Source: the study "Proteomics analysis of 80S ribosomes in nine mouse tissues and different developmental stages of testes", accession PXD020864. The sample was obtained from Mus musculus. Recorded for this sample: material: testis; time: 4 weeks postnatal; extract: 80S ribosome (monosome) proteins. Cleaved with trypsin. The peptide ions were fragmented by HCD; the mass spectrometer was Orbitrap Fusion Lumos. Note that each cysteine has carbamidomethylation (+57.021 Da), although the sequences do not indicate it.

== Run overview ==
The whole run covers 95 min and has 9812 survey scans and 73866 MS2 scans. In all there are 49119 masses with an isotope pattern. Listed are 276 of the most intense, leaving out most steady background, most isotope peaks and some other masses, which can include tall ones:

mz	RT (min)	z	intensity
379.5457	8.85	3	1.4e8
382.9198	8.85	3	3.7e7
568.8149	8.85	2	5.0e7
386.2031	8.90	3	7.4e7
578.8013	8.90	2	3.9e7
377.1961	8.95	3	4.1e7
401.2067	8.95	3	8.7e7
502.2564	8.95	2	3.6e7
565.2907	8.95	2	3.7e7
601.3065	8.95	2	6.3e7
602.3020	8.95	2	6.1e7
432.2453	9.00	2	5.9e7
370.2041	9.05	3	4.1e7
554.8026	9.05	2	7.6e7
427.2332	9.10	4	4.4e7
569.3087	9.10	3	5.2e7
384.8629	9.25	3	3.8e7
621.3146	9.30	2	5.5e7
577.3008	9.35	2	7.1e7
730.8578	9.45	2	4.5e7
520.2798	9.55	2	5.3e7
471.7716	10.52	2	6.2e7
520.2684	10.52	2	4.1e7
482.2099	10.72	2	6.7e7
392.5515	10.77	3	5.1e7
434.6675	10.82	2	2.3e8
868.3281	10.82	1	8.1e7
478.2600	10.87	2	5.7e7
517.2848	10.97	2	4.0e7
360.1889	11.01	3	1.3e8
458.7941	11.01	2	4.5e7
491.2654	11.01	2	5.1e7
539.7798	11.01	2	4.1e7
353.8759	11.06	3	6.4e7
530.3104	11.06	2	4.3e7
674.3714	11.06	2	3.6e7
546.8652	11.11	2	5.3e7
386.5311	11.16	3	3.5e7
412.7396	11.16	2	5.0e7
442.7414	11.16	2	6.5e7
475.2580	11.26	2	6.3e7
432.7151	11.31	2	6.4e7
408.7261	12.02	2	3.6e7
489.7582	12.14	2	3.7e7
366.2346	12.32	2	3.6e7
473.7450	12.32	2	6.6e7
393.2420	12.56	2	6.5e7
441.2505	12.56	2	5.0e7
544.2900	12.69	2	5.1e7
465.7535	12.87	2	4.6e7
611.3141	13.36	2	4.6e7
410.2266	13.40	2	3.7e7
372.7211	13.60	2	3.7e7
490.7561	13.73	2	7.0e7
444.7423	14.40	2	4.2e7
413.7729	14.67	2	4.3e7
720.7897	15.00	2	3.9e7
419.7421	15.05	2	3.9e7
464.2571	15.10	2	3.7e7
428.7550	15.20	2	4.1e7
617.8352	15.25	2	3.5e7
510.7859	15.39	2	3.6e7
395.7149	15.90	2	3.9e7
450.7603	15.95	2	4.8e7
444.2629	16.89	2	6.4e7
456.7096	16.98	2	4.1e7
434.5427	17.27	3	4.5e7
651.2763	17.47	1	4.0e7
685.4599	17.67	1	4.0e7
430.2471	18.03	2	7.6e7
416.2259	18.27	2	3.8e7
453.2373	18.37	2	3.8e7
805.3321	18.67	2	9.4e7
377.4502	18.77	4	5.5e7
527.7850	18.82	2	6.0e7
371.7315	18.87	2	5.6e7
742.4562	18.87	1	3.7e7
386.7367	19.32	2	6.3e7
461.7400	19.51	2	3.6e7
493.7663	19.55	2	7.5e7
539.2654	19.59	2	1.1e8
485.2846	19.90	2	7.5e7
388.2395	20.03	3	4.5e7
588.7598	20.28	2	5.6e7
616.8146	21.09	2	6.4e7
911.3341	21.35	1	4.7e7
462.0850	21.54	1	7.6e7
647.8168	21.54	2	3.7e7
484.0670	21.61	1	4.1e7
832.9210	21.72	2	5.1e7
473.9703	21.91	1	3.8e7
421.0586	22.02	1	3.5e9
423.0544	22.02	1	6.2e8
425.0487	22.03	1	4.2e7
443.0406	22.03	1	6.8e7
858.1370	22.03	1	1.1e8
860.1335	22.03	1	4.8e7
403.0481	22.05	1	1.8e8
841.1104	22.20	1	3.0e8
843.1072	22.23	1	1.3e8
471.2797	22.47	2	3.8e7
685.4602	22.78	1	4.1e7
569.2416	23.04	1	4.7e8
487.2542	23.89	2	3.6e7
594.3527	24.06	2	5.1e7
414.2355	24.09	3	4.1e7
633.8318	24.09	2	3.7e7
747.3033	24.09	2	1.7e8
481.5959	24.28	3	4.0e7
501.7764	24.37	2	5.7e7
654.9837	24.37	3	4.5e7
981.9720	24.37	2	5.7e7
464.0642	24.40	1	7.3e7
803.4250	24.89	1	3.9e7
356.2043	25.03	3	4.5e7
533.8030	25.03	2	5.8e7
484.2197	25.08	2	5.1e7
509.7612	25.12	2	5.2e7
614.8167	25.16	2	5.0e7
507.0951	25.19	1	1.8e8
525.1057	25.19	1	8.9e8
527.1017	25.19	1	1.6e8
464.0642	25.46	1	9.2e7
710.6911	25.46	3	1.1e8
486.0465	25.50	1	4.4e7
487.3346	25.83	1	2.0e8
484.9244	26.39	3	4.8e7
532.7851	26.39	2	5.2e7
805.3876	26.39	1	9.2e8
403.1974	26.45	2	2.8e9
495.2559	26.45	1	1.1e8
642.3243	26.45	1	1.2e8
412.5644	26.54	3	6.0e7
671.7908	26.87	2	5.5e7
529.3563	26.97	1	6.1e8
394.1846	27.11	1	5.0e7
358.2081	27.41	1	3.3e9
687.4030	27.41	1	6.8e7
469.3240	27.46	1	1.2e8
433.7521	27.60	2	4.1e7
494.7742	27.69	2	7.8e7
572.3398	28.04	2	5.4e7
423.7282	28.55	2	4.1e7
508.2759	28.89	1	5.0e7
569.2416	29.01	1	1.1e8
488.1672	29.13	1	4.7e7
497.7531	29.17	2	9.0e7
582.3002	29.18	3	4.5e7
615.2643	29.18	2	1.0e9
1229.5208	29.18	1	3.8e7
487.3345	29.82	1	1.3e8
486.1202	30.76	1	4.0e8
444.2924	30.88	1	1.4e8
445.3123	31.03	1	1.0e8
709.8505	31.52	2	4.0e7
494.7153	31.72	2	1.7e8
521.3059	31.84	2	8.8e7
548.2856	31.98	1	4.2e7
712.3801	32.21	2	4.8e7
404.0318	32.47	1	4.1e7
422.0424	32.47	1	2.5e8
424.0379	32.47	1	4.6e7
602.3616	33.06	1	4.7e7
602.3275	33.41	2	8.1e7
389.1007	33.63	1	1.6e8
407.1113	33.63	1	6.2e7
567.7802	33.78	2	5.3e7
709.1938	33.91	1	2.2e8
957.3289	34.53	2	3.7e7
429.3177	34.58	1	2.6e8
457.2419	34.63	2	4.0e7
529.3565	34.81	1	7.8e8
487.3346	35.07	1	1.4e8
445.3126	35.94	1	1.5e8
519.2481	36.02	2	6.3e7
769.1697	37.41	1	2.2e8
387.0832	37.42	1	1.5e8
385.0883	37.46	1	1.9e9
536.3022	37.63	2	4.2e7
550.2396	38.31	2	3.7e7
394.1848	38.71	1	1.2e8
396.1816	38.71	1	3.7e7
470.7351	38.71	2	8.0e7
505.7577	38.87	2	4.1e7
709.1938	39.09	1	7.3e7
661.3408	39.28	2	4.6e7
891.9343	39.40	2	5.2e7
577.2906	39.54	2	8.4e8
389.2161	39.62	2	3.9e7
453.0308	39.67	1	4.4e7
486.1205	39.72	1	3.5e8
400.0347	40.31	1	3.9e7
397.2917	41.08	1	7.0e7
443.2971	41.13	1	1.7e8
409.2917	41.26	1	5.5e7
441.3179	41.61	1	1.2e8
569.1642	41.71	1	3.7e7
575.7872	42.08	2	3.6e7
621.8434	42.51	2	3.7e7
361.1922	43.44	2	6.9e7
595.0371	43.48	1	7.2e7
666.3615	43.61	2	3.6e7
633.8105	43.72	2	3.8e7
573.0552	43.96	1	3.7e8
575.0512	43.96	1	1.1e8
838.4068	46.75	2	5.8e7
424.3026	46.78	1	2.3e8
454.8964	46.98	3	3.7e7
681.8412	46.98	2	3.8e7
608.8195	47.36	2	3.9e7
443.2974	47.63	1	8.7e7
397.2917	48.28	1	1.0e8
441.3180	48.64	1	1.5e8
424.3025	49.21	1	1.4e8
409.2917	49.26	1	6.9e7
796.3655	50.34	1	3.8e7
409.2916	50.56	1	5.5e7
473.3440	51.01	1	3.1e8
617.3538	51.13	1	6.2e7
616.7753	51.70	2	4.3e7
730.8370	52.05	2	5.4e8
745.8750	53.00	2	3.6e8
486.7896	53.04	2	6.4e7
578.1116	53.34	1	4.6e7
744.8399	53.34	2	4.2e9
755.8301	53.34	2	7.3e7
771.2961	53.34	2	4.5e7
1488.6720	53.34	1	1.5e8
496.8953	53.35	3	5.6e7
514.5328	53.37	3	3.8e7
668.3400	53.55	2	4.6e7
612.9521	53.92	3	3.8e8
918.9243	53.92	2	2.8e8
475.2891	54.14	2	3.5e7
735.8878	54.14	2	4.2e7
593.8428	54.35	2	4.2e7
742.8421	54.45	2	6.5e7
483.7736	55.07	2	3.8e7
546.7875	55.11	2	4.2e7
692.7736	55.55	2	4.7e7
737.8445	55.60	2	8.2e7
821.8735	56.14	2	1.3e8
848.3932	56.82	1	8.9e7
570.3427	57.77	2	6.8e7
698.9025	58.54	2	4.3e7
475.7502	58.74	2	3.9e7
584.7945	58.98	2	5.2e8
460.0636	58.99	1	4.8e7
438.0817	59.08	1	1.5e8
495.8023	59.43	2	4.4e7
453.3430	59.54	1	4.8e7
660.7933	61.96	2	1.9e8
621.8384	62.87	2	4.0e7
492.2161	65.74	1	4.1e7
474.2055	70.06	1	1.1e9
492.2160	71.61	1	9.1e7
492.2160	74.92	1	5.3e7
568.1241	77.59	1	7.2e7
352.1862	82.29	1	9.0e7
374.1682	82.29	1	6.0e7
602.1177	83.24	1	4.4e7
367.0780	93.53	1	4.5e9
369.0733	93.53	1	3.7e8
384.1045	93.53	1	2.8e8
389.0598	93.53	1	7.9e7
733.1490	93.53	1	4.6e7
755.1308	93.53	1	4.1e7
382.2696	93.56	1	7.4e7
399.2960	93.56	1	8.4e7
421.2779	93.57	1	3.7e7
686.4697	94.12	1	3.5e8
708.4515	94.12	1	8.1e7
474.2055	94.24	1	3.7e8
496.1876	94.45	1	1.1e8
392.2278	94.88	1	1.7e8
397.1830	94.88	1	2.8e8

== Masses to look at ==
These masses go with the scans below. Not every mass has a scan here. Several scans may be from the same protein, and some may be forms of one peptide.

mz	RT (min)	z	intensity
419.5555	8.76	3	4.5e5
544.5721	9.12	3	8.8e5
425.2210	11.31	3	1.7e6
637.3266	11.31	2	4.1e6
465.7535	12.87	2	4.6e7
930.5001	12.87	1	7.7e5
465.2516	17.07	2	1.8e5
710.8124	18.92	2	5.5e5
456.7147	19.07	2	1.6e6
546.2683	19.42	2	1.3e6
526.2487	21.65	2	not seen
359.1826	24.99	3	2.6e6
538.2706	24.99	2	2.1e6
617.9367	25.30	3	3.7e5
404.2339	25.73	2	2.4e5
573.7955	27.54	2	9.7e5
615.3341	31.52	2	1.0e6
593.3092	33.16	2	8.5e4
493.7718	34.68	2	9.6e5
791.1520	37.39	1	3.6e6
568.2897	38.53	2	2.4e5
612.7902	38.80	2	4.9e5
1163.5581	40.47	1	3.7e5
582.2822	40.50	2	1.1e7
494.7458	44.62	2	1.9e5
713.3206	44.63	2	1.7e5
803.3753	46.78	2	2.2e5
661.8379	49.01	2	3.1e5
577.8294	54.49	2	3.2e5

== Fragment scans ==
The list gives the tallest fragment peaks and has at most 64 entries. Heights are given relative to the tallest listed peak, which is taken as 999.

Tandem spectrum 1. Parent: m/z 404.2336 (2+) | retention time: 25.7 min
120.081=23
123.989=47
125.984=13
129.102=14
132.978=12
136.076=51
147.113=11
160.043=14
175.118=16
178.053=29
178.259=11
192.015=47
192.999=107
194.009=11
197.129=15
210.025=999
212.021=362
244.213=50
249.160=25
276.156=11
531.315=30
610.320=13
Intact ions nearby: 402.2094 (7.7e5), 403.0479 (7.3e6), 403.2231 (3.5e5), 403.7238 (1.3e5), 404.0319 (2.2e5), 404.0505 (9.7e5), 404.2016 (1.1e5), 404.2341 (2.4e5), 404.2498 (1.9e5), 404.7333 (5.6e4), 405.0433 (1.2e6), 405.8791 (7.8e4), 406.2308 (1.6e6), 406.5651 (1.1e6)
Peptide: YLAAIEK
Est. probability: 90%
Alternative assignments: n/a
Peaks accounted for: y1 = 147.11, y2 = 276.16, y5 = 531.32, y1-H2O = 129.10, a2 = 249.16, Imm-Y = 136.08

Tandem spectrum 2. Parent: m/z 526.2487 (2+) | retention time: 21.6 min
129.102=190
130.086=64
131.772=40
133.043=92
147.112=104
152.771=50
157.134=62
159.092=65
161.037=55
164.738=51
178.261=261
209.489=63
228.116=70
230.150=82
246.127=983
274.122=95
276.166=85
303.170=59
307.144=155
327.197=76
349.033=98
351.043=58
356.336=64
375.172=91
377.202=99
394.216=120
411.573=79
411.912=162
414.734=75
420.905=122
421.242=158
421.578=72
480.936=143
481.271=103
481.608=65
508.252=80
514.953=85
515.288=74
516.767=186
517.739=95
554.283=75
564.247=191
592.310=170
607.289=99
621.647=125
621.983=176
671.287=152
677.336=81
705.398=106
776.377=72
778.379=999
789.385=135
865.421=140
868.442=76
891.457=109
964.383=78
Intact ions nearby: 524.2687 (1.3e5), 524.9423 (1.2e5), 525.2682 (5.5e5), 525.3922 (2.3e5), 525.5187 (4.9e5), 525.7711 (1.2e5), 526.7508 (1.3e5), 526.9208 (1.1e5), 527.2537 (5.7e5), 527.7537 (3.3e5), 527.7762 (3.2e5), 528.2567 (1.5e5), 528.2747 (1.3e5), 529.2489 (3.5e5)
Peptide: CITIEQCK
Est. probability: 99%
Alternative assignments: n/a
Peaks accounted for: y1 = 147.11, y2 = 307.14, y4 = 564.25, y5 = 677.34, y6 = 778.38, y7 = 891.46, b2 = 274.12, b3 = 375.17, y1-H2O = 129.10, y1-NH3 = 130.09, a1 = 133.04, a2 = 246.13, p-NH3++ = 517.74

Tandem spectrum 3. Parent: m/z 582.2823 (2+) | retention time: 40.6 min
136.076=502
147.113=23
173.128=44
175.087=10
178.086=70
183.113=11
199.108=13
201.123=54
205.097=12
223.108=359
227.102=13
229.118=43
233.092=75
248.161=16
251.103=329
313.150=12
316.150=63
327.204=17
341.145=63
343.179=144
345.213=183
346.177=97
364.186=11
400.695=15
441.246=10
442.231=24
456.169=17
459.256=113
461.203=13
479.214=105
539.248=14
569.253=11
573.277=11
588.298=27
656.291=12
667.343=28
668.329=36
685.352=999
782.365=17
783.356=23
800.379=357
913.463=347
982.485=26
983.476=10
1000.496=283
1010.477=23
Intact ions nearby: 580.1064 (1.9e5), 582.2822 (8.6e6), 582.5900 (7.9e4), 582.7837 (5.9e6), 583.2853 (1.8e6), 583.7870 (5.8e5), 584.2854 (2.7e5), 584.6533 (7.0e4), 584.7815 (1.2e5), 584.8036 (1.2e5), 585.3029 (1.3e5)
Peptide: YSLDPENPTK
Est. probability: 99%
Alternative assignments: n/a
Peaks accounted for: y1 = 147.11, y2 = 248.16, y3 = 345.21, y4 = 459.26, y5 = 588.30, y6 = 685.35, y6++ = 343.18, y7 = 800.38, y7++ = 400.70, y8 = 913.46, y9 = 1000.50, b2 = 251.10, b3 = 364.19, b4 = 479.21, y3-H2O = 327.20, y4-H2O = 441.25, y4-NH3 = 442.23, y6-H2O = 667.34, y6-NH3 = 668.33, y7-H2O = 782.37, y7-NH3 = 783.36, y9-H2O = 982.49, y9-NH3 = 983.48, b2-H2O = 233.09, b3-H2O = 346.18, b4-H2O = 461.20, a2 = 223.11, p-H2O++ = 573.28, int SL-CO = 173.13, int SL-H2O = 183.11, int PT = 199.11, int SL = 201.12, int PE = 227.10, int LD = 229.12, int NPT = 313.15, int SLD = 316.15, int PEN = 341.15, int PENPT = 539.25, Imm-Y = 136.08

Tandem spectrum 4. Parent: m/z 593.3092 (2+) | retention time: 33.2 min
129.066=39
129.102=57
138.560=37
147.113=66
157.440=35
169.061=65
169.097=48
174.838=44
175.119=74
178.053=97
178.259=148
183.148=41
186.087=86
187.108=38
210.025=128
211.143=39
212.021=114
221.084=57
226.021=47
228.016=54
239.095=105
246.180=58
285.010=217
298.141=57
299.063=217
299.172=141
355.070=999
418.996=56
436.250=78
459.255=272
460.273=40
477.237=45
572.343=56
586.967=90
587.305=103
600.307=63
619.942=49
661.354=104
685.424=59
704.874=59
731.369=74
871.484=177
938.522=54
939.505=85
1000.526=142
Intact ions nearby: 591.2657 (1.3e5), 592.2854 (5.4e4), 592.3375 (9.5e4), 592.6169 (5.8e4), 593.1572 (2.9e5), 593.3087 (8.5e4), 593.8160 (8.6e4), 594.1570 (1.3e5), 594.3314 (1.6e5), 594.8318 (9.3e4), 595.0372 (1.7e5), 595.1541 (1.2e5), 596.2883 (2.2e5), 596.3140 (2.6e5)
Peptide: GQGEELIPGGTK
Est. probability: 90%
Alternative assignments: n/a
Peaks accounted for: y1 = 147.11, y5 = 459.26, y6 = 572.34, y7 = 685.42, y10 = 1000.53, b2 = 186.09, y1-H2O = 129.10, b2-NH3 = 169.06

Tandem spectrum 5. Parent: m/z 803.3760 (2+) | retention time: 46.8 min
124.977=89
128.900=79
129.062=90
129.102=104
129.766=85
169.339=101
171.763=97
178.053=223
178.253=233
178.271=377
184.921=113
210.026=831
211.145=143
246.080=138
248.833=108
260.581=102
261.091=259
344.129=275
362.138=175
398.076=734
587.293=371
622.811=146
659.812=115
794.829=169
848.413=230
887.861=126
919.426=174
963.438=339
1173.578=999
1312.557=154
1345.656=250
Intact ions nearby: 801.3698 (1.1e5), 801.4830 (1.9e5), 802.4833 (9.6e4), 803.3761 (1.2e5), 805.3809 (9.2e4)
Peptide: METAPIDTSNIEER
Est. probability: 90%
Alternative assignments: n/a
Peaks accounted for: y7 = 848.41, y8 = 963.44, y10 = 1173.58, y10++ = 587.29, y11++ = 622.81, y12 = 1345.66, b2 = 261.09, b3 = 362.14, b3-H2O = 344.13, int PI = 211.15

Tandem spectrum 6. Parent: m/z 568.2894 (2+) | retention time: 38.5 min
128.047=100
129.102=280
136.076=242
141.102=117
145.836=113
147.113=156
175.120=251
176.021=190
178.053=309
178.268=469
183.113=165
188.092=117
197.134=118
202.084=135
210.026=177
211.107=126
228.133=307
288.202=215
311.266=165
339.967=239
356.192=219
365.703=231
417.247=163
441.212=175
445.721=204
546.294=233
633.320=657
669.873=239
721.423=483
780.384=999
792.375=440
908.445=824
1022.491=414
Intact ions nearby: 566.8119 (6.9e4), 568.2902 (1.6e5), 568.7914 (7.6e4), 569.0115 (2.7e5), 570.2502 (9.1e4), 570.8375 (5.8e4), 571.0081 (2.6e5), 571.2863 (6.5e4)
Peptide: INQFSEEIR
Est. probability: 99%
Alternative assignments: n/a
Peaks accounted for: y1 = 175.12, y2 = 288.20, y3 = 417.25, y4 = 546.29, y5 = 633.32, y6 = 780.38, y7 = 908.45, y8 = 1022.49, b2 = 228.13, b3 = 356.19, y7-H2O++ = 445.72, b2-NH3 = 211.11

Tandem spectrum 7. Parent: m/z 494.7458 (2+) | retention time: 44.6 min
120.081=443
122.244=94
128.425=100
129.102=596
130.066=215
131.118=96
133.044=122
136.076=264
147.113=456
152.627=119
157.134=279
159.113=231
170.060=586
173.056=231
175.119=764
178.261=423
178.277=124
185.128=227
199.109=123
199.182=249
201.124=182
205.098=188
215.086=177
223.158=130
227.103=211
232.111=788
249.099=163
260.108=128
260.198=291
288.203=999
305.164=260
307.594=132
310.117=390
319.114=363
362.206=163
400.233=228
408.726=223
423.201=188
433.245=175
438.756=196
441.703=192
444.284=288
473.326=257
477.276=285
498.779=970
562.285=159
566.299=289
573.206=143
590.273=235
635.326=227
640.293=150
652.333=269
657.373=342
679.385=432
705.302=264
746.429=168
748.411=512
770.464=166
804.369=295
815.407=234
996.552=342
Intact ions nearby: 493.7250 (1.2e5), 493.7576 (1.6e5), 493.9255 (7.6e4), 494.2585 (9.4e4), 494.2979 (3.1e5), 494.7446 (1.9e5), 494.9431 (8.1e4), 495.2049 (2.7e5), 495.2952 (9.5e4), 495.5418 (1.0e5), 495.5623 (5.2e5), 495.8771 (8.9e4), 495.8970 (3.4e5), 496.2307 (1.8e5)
Peptide: [Carbamyl]-EHIYDLR
Est. probability: 65%
Alternative assignments: ALVDGPCTR (5%); something unlisted (30%)
Fragments explained for the leading candidate: y1 = 175.12, y2 = 288.20, y4 = 566.30, y5 = 679.39, y6++ = 408.73, b1 = 173.06, b2 = 310.12, b3 = 423.20, Imm-Y = 136.08

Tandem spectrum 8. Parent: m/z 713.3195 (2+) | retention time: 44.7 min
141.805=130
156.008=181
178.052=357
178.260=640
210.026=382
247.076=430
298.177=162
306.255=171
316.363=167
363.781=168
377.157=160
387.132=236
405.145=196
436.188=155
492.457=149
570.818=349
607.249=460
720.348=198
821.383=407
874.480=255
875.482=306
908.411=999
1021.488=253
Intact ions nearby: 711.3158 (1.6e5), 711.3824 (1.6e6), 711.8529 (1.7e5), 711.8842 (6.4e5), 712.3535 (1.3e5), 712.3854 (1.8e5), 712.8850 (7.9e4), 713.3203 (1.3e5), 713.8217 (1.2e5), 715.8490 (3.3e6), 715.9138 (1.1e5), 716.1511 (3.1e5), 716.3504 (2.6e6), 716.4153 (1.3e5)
Peptide: MDASLSTLGNCEK
Est. probability: 99%
Alternative assignments: n/a
Peaks accounted for: y3 = 436.19, y5 = 607.25, y6 = 720.35, y7 = 821.38, y8 = 908.41, y9 = 1021.49, b2 = 247.08, b4 = 405.15, b4-H2O = 387.13

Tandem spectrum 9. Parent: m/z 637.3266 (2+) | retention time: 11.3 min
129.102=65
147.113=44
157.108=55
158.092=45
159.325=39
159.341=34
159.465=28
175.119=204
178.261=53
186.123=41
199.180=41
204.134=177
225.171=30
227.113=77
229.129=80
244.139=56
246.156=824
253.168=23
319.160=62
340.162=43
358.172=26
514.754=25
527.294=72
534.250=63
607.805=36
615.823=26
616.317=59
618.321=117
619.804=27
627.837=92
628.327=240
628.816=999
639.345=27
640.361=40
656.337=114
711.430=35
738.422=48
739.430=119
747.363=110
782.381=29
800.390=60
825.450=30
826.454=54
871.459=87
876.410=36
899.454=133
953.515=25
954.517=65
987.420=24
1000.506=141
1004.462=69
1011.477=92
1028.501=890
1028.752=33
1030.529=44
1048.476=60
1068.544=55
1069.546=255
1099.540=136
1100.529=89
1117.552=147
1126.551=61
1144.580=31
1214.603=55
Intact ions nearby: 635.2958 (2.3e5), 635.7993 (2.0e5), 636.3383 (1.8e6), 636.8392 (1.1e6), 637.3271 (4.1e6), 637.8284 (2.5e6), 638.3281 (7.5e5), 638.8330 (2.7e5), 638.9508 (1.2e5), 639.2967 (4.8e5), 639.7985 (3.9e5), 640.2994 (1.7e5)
Peptide: RLQEEGSVEAR
Est. probability: 99%
Alternative assignments: n/a
Peaks accounted for: y1 = 175.12, y2 = 246.16, y6 = 618.32, y7 = 747.36, y8 = 876.41, y9 = 1004.46, y10 = 1117.55, b4 = 527.29, b5 = 656.34, b7 = 800.39, b8 = 899.45, b9 = 1028.50, b9++ = 514.75, b10 = 1099.54, y1-H2O = 157.11, y1-NH3 = 158.09, y2-NH3 = 229.13, y3-NH3 = 358.17, y10-NH3 = 1100.53, b2-NH3 = 253.17, b7-H2O = 782.38, b9-NH3 = 1011.48, a8 = 871.46, a9 = 1000.51, p-H2O++ = 628.33, p-NH3++ = 628.82
Probably co-isolated: SRPLNAVSQDGK (2+), giving y1 = 147.11, y2 = 204.13, b2 = 244.14, y3 = 319.16, y5 = 534.25, b7 = 738.42, b9 = 953.52, b10 = 1068.54

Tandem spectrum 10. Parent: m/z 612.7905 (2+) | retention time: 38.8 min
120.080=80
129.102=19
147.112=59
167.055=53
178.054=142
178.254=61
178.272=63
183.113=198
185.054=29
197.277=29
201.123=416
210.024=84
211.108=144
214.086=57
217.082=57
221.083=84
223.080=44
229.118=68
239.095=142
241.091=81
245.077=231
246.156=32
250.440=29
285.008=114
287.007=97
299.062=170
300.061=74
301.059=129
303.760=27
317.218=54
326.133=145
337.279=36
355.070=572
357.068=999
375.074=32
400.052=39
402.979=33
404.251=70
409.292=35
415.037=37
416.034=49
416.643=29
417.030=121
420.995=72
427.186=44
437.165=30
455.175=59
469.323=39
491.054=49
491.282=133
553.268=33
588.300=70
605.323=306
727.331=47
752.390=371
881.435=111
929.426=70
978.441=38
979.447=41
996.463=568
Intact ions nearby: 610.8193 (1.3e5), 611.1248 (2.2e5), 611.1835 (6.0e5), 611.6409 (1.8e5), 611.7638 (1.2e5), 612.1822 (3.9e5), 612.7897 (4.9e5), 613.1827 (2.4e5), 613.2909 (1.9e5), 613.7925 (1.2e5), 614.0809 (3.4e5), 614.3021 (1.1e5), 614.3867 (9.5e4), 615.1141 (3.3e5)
Peptide: EVDEFNSSGLK
Est. probability: 99%
Alternative assignments: n/a
Peaks accounted for: y1 = 147.11, y3 = 317.22, y4 = 404.25, y5 = 491.28, y6 = 605.32, y7 = 752.39, y8 = 881.44, y9 = 996.46, b2 = 229.12, y1-H2O = 129.10, y6-NH3 = 588.30, b2-H2O = 211.11, b3-H2O = 326.13, b4-H2O = 455.18, a2 = 201.12, Imm-F = 120.08

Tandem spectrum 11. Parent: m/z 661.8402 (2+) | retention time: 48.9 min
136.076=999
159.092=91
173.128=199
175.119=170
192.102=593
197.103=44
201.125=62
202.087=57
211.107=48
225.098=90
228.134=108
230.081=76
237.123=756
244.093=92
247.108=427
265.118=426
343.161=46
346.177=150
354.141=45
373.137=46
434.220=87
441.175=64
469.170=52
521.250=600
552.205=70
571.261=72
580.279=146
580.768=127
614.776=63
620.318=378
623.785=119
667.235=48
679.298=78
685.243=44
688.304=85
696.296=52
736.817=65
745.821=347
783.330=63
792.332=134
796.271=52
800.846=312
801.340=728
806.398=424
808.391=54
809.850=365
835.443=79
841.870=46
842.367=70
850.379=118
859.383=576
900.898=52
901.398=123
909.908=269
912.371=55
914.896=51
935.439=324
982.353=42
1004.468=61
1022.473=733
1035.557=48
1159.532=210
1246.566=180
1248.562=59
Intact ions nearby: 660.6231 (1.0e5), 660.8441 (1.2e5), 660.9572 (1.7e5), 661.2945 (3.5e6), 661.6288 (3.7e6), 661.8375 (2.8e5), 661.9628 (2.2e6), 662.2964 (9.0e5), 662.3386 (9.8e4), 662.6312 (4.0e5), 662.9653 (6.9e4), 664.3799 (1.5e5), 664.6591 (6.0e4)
Peptide: DATSLNQAALYR
Est. probability: 90%
Alternative assignments: n/a
Peaks accounted for: y1 = 175.12, y7 = 835.44, y9 = 1035.56, Imm-Y = 136.08
Probably co-isolated: YTVQDESHSEWVSCVR (3+), giving b2 = 265.12, y3 = 434.22, y4 = 521.25, y5 = 620.32, y6 = 806.40, y7 = 935.44, y8 = 1022.47, y9 = 1159.53, y10 = 1246.57

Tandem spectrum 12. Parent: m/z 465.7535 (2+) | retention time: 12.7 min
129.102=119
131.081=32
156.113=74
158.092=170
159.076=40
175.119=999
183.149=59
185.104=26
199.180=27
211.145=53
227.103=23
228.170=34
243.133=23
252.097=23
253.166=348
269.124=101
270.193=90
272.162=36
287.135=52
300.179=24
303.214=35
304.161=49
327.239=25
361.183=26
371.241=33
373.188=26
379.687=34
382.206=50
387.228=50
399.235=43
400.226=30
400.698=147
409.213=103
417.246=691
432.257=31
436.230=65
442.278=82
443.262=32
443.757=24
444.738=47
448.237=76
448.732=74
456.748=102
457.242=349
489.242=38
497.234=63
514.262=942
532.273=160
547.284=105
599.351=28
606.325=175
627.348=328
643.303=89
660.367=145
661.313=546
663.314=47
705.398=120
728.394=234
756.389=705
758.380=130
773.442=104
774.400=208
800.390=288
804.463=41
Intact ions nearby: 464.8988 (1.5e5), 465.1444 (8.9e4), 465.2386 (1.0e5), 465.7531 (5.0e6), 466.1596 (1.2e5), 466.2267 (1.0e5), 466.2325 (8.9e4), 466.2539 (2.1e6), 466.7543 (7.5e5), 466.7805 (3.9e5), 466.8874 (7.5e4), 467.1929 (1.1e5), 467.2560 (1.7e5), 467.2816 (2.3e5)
Peptide: LREDLER
Est. probability: 90%
Alternative assignments: n/a
Peaks accounted for: y1 = 175.12, y2 = 304.16, y3 = 417.25, y4 = 532.27, y5 = 661.31, y6++ = 409.21, b2 = 270.19, b3 = 399.24, b4 = 514.26, b5 = 627.35, b6 = 756.39, y1-NH3 = 158.09, y2-NH3 = 287.14, y5-H2O = 643.30, y6-NH3 = 800.39, y6-NH3++ = 400.70, b2-NH3 = 253.17, b3-NH3 = 382.21, b4-NH3 = 497.23, a3 = 371.24, a5 = 599.35, a6 = 728.39, p-H2O++ = 456.75, p-NH3++ = 457.24, int LE = 243.13

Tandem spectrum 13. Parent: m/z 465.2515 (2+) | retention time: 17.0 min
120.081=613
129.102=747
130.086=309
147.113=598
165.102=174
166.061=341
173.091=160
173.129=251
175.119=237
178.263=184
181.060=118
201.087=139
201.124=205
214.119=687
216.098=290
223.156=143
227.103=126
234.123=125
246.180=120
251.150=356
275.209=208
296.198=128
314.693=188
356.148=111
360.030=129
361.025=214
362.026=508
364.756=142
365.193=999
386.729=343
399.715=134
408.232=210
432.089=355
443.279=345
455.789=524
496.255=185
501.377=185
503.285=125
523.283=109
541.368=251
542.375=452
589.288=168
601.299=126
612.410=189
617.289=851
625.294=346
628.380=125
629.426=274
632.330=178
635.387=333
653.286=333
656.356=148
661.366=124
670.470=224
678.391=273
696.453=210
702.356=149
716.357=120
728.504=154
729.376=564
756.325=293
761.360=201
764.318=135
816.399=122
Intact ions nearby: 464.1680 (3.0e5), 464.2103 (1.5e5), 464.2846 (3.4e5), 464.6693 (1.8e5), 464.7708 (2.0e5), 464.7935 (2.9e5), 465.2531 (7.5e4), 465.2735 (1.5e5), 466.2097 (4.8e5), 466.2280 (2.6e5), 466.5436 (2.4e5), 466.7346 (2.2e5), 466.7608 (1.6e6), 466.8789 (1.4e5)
Peptide: LSPEEVQK
Est. probability: 90%
Alternative assignments: LSPEEQVK (5%)
Fragments explained for the leading candidate: y1 = 147.11, y4 = 503.29, y5 = 632.33, y6 = 729.38, y6++ = 365.19, y7 = 816.40, b2 = 201.12, y1-H2O = 129.10, y1-NH3 = 130.09, a2 = 173.13

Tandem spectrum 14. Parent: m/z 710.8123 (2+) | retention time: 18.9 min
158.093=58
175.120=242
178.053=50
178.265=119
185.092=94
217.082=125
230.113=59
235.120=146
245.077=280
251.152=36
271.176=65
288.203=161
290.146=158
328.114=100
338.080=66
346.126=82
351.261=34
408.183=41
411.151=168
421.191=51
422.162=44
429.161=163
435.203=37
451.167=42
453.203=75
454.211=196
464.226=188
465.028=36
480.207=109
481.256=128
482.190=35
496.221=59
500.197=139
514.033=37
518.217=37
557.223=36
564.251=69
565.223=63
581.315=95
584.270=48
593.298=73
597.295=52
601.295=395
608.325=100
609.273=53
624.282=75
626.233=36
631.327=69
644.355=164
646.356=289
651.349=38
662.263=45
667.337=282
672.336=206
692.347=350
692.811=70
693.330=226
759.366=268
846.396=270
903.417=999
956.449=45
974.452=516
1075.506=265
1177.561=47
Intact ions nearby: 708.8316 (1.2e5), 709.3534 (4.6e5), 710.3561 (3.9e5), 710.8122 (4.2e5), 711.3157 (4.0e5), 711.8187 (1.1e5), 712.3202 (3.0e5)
Peptide: DETTAGSSAPVDDR
Est. probability: 99%
Alternative assignments: n/a
Peaks accounted for: y1 = 175.12, y2 = 290.15, y5 = 601.30, y6 = 672.34, y7 = 759.37, y8 = 846.40, y9 = 903.42, y10 = 974.45, y11 = 1075.51, b2 = 245.08, b3 = 346.13, b5 = 518.22, b7 = 662.26, y1-NH3 = 158.09, y5-NH3 = 584.27, y10-H2O = 956.45, b3-H2O = 328.11, b4-H2O = 429.16, b5-H2O = 500.20, b6-H2O = 557.22, a2 = 217.08, int TAG = 230.11

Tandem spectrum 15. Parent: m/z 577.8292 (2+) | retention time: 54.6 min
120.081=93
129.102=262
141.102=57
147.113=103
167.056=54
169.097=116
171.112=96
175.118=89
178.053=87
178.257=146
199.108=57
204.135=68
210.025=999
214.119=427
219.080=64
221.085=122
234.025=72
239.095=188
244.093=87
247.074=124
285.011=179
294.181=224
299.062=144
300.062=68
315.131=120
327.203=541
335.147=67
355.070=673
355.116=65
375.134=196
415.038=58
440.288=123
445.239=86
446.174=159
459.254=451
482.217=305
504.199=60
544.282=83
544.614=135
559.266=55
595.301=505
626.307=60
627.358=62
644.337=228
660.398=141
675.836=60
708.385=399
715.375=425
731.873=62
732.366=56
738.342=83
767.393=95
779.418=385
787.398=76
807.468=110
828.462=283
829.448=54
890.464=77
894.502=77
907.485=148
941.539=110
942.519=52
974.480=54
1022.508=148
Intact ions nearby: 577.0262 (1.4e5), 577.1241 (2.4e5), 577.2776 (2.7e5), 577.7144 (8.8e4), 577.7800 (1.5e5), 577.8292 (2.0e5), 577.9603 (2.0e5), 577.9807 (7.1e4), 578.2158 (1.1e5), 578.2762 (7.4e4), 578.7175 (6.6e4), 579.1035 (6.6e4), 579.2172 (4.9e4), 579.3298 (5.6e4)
Peptide: [Carbamyl]-AVLIAGQPGTGK
Est. probability: 85%
Alternative assignments: something unlisted (15%)
Peaks accounted for: y1 = 147.11, y2 = 204.14, y5 = 459.25, y7 = 644.34, y8 = 715.38, y9 = 828.46, y10 = 941.54, b2 = 214.12, b3 = 327.20, b4 = 440.29, y1-H2O = 129.10

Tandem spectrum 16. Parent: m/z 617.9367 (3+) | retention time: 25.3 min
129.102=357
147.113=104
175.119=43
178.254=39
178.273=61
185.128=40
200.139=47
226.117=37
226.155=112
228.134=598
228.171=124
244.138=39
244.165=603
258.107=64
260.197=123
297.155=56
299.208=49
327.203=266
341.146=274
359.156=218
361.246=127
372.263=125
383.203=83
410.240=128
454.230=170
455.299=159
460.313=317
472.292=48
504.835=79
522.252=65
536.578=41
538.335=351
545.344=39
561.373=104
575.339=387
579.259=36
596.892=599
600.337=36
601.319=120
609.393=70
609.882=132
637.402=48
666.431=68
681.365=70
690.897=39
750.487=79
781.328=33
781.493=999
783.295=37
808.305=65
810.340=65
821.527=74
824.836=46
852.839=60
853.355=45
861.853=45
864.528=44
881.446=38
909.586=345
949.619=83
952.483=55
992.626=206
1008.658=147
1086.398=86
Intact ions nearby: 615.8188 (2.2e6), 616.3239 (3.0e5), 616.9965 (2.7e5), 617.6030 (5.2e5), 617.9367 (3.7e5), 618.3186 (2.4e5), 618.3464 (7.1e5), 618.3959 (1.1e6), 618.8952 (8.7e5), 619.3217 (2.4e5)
Peptide: DEYREDYDAGRGGYGK as its M+1 isotope
Est. probability: 35%
Alternative assignments: something unlisted (65%)
Peaks accounted for: y1 = 147.11, y8++ = 383.20, y10++ = 522.25, y15+++ = 579.26, b6 = 808.31, b8 = 1086.40, b15++ = 852.84, y1-H2O = 129.10

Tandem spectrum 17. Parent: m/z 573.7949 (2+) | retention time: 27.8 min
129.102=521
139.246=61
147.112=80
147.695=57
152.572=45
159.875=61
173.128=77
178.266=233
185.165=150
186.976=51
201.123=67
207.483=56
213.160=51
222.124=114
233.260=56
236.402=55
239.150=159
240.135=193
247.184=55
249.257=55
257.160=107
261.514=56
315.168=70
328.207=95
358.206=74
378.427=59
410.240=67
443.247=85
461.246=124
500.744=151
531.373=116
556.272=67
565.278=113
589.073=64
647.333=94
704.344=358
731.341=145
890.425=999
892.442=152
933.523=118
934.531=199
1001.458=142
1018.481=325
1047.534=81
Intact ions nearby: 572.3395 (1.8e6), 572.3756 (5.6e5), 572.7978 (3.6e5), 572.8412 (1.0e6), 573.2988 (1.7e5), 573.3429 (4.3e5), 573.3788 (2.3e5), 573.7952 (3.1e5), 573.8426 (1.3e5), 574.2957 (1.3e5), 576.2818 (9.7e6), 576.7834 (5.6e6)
Peptide: KQWGWTQGR
Est. probability: 99%
Alternative assignments: n/a
Peaks accounted for: y4 = 461.25, y5 = 647.33, y6 = 704.34, y7 = 890.43, y8 = 1018.48, b2 = 257.16, y4-H2O++ = 222.12, y8-NH3 = 1001.46, y8-H2O++ = 500.74, b2-H2O = 239.15, b2-NH3 = 240.14, p-NH3++ = 565.28

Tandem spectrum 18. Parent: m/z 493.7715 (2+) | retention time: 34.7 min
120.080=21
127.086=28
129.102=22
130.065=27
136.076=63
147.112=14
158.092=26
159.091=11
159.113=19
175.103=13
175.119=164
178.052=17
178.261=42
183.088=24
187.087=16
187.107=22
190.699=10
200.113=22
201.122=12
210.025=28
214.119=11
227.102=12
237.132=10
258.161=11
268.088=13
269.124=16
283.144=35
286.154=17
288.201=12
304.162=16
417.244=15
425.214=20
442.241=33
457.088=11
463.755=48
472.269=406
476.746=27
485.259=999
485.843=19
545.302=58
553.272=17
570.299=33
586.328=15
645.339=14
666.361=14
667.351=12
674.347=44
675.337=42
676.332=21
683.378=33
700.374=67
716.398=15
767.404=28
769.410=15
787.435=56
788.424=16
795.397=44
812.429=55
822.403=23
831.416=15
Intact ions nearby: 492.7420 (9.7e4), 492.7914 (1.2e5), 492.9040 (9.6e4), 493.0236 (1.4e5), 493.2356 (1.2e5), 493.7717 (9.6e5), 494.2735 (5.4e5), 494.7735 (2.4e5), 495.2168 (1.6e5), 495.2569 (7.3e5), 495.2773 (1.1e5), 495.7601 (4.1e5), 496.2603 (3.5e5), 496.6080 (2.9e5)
Peptide: [Carbamyl]-RLEQLER
Est. probability: 90%
Alternative assignments: n/a
Peaks accounted for: y1 = 175.12, y2 = 304.16, y3 = 417.24, y4 = 545.30, y5 = 674.35, y6 = 787.44, b1 = 200.11, b3 = 442.24, b4 = 570.30, b5 = 683.38, b6 = 812.43, y1-NH3 = 158.09, y2-H2O = 286.15, y6-H2O = 769.41, b3-NH3 = 425.21, b4-NH3 = 553.27, b5-NH3 = 666.36, b6-NH3 = 795.40, p-NH3++ = 485.26

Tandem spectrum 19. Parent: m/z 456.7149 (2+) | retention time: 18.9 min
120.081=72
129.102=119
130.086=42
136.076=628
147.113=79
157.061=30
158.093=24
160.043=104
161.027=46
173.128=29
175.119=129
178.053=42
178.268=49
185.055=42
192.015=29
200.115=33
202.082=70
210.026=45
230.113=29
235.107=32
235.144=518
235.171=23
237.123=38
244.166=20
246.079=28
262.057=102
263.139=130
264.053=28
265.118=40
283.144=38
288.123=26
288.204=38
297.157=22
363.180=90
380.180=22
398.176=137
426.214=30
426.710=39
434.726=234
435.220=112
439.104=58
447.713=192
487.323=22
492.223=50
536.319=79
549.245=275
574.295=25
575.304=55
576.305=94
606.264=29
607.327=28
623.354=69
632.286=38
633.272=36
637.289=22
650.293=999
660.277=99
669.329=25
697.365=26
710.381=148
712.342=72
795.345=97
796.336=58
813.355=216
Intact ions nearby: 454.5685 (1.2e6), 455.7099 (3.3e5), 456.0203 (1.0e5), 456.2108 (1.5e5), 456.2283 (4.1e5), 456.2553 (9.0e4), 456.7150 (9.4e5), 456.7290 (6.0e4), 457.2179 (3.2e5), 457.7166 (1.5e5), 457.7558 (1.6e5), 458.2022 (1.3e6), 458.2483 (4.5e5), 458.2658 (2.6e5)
Peptide: VYTGEMGR
Est. probability: 99%
Alternative assignments: n/a
Peaks accounted for: y1 = 175.12, y3 = 363.18, y4 = 492.22, y5 = 549.25, y6 = 650.29, y7 = 813.36, b2 = 263.14, y1-NH3 = 158.09, y6-H2O = 632.29, y6-NH3 = 633.27, y7-H2O = 795.35, y7-NH3 = 796.34, y7-H2O++ = 398.18, a2 = 235.14, p-H2O++ = 447.71, int YT-CO = 237.12, int YT = 265.12, Imm-Y = 136.08

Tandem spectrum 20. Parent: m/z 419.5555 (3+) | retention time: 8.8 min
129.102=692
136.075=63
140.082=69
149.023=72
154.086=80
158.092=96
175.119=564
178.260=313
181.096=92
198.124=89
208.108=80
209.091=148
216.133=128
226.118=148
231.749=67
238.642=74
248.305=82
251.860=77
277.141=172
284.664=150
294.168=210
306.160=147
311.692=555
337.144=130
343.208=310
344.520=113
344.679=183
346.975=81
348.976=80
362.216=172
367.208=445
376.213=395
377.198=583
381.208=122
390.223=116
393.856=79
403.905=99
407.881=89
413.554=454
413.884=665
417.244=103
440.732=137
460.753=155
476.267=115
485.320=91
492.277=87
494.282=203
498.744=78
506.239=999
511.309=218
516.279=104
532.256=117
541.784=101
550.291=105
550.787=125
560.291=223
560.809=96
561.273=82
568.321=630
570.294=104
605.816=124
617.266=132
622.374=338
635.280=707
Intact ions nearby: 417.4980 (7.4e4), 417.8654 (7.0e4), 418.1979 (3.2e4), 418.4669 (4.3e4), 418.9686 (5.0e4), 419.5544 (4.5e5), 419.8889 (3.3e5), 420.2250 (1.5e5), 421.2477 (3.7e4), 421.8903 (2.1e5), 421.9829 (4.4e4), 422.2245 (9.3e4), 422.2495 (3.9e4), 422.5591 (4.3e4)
Peptide: HRISKEEAMR
Est. probability: 99%
Alternative assignments: n/a
Peaks accounted for: y1 = 175.12, y2 = 306.16, y3 = 377.20, y4 = 506.24, y5 = 635.28, y9++ = 560.29, b2 = 294.17, b4 = 494.28, b5 = 622.37, b5++ = 311.69, b6++ = 376.21, b7++ = 440.73, b9++ = 541.78, y1-NH3 = 158.09, y5-H2O = 617.27, b2-NH3 = 277.14, b3-NH3 = 390.22, b4-H2O = 476.27, b4-H2O++ = 238.64, b6-H2O++ = 367.21, p-H2O+++ = 413.55, p-NH3+++ = 413.88, int SK-H2O = 198.12, int SK = 216.13, int RISK = 485.32

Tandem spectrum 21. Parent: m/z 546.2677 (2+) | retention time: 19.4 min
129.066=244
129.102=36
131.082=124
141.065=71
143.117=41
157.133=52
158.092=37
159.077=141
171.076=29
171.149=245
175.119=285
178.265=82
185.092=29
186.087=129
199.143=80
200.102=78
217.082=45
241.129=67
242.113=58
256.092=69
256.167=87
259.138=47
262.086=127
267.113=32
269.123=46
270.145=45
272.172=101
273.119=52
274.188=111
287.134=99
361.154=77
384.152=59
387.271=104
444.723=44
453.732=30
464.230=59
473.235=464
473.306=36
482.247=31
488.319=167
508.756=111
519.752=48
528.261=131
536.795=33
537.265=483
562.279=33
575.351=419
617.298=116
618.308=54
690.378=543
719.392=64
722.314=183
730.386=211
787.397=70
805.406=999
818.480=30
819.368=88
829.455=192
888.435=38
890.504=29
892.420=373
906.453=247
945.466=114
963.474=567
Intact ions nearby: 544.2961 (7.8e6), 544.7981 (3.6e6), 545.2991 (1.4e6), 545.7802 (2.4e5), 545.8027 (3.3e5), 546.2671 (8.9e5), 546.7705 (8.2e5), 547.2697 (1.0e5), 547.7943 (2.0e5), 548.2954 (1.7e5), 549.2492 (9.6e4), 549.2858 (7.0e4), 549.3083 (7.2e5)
Peptide: GAGTDDSTLVR
Est. probability: 99%
Alternative assignments: n/a
Peaks accounted for: y1 = 175.12, y2 = 274.19, y3 = 387.27, y4 = 488.32, y5 = 575.35, y6 = 690.38, y7 = 805.41, y8 = 906.45, y8++ = 453.73, y9 = 963.47, b2 = 129.07, b3 = 186.09, b4 = 287.13, y7-H2O = 787.40, y8-H2O = 888.44, y8-H2O++ = 444.72, y9-H2O = 945.47, y9-H2O++ = 473.24, y10-H2O++ = 508.76, b4-H2O = 269.12, b5-H2O = 384.15, a3 = 158.09, a4 = 259.14, p-H2O++ = 537.27, int GT-CO = 131.08, int GT-H2O = 141.07, int GT = 159.08, int TD = 217.08

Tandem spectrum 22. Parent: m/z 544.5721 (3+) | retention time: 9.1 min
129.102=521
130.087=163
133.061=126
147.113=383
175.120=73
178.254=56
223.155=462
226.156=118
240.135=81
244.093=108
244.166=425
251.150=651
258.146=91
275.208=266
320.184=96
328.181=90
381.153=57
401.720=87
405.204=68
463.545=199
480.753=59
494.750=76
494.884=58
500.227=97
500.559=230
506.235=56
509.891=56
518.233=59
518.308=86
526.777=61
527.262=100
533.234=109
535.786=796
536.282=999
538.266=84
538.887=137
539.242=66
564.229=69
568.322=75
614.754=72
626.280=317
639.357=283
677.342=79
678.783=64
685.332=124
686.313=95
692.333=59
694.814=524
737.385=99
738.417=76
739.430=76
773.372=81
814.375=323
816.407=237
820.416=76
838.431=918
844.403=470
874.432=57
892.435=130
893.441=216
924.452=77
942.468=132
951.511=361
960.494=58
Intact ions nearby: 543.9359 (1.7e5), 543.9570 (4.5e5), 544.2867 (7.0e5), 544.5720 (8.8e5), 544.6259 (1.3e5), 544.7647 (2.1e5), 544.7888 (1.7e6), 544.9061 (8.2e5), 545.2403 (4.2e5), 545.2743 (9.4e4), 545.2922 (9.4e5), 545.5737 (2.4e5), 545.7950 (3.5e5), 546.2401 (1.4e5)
Peptide: DQHFRGDNEEQEK
Est. probability: 90%
Alternative assignments: n/a
Peaks accounted for: y1 = 147.11, y10++ = 626.28, y11++ = 694.81, y11+++ = 463.55, y12+++ = 506.24, b2 = 244.09, b3 = 381.15, b10++ = 614.75, b11++ = 678.78, y1-H2O = 129.10, y1-NH3 = 130.09, y2-H2O = 258.15

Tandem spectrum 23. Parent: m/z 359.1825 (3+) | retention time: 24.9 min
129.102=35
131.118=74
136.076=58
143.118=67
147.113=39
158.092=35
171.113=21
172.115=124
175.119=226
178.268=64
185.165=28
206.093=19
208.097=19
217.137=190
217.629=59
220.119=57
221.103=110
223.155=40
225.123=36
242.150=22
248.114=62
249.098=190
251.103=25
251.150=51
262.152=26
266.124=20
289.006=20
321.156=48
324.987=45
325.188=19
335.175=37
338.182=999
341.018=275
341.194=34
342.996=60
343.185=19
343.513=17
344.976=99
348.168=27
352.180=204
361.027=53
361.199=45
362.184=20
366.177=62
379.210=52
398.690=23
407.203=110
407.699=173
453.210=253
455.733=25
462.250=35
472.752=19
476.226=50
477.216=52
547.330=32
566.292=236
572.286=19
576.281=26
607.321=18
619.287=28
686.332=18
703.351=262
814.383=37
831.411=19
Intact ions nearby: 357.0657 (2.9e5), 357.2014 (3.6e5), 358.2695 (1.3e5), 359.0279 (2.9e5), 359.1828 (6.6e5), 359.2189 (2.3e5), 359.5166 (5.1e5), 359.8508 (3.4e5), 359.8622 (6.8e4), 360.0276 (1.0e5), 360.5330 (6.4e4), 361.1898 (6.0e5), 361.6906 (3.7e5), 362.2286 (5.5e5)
Peptide: MLQHIDYR
Est. probability: 99%
Alternative assignments: n/a
Peaks accounted for: y1 = 175.12, y2 = 338.18, y3 = 453.21, y4 = 566.29, y5 = 703.35, y5++ = 352.18, y6 = 831.41, y7++ = 472.75, y1-NH3 = 158.09, y2-NH3 = 321.16, y5-NH3 = 686.33, y6-NH3 = 814.38, y6-H2O++ = 407.20, y6-NH3++ = 407.70, a2 = 217.14, int HI-CO = 223.16, int LQ = 242.15, int HI = 251.15, int QH = 266.12, int HID = 366.18, int LQH = 379.21, Imm-Y = 136.08

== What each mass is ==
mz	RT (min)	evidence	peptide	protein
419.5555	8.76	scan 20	HRISKEEAMR	Rpl11
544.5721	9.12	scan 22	DQHFRGDNEEQEK	Ncbp2
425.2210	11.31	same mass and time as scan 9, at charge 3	RLQEEGSVEAR	Ccdc124
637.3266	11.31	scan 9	RLQEEGSVEAR	Ccdc124
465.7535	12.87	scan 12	LREDLER	-
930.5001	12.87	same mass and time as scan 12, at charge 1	LREDLER	-
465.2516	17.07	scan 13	LSPEEVQK	Pam16
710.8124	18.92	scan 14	DETTAGSSAPVDDR	Rhox8
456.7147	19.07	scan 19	VYTGEMGR	Por
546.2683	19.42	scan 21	GAGTDDSTLVR	Anxa7
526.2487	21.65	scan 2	CITIEQCK	Lypd9
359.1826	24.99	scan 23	MLQHIDYR	Snrpb (or a close relative)
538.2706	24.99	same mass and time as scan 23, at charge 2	MLQHIDYR	Snrpb (or a close relative)
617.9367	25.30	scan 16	DEYREDYDAGRGGYGK as its M+1 isotope (only a guess)	Ncbp2, if the peptide is right
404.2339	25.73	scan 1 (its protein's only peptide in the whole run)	YLAAIEK	Nup50l (rests on one peptide)
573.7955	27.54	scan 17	KQWGWTQGR	Rpl17
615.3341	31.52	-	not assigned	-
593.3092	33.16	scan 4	GQGEELIPGGTK	Rhox8
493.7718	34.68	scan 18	[Carbamyl]-RLEQLER	Ccdc124 (or a close relative)
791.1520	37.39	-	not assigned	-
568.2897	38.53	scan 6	INQFSEEIR	Ift74
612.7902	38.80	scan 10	EVDEFNSSGLK	Lypd9
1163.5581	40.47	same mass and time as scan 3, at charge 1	YSLDPENPTK	Rpl17
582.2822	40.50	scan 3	YSLDPENPTK	Rpl17
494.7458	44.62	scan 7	[Carbamyl]-EHIYDLR (uncertain)	Clint1, if the peptide is right
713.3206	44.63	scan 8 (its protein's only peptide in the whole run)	MDASLSTLGNCEK	Dnal1 (rests on one peptide)
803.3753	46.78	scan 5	METAPIDTSNIEER	Exosc9
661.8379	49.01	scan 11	DATSLNQAALYR	Hsd17b4
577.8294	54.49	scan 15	[Carbamyl]-AVLIAGQPGTGK	Ruvbl2

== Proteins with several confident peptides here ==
- Scans 2 and 10: 2 peptides of LY6/PLAUR domain containing 9 (Lypd9, Q8C5Z9). These scans cover residues 36-46 and 93-100 of its 145 residues.
- Scans 3 and 17: 2 peptides of Large ribosomal subunit protein uL22 (Rpl17, Q9CPR4). These scans cover residues 4-13 and 74-82 of its 184 residues.
- Scans 4 and 14: 2 peptides of Reproductive homeobox 8 (Rhox8, Q6VSS7). These scans cover residues 210-223 and 237-248 of its 320 residues.
- Scans 9 and 18: 2 peptides of Coiled-coil domain-containing protein 124 (Ccdc124, Q9D8X2). These scans cover residues 60-66 and 130-140 of its 217 residues. 1 of the peptides could also come from a close relative.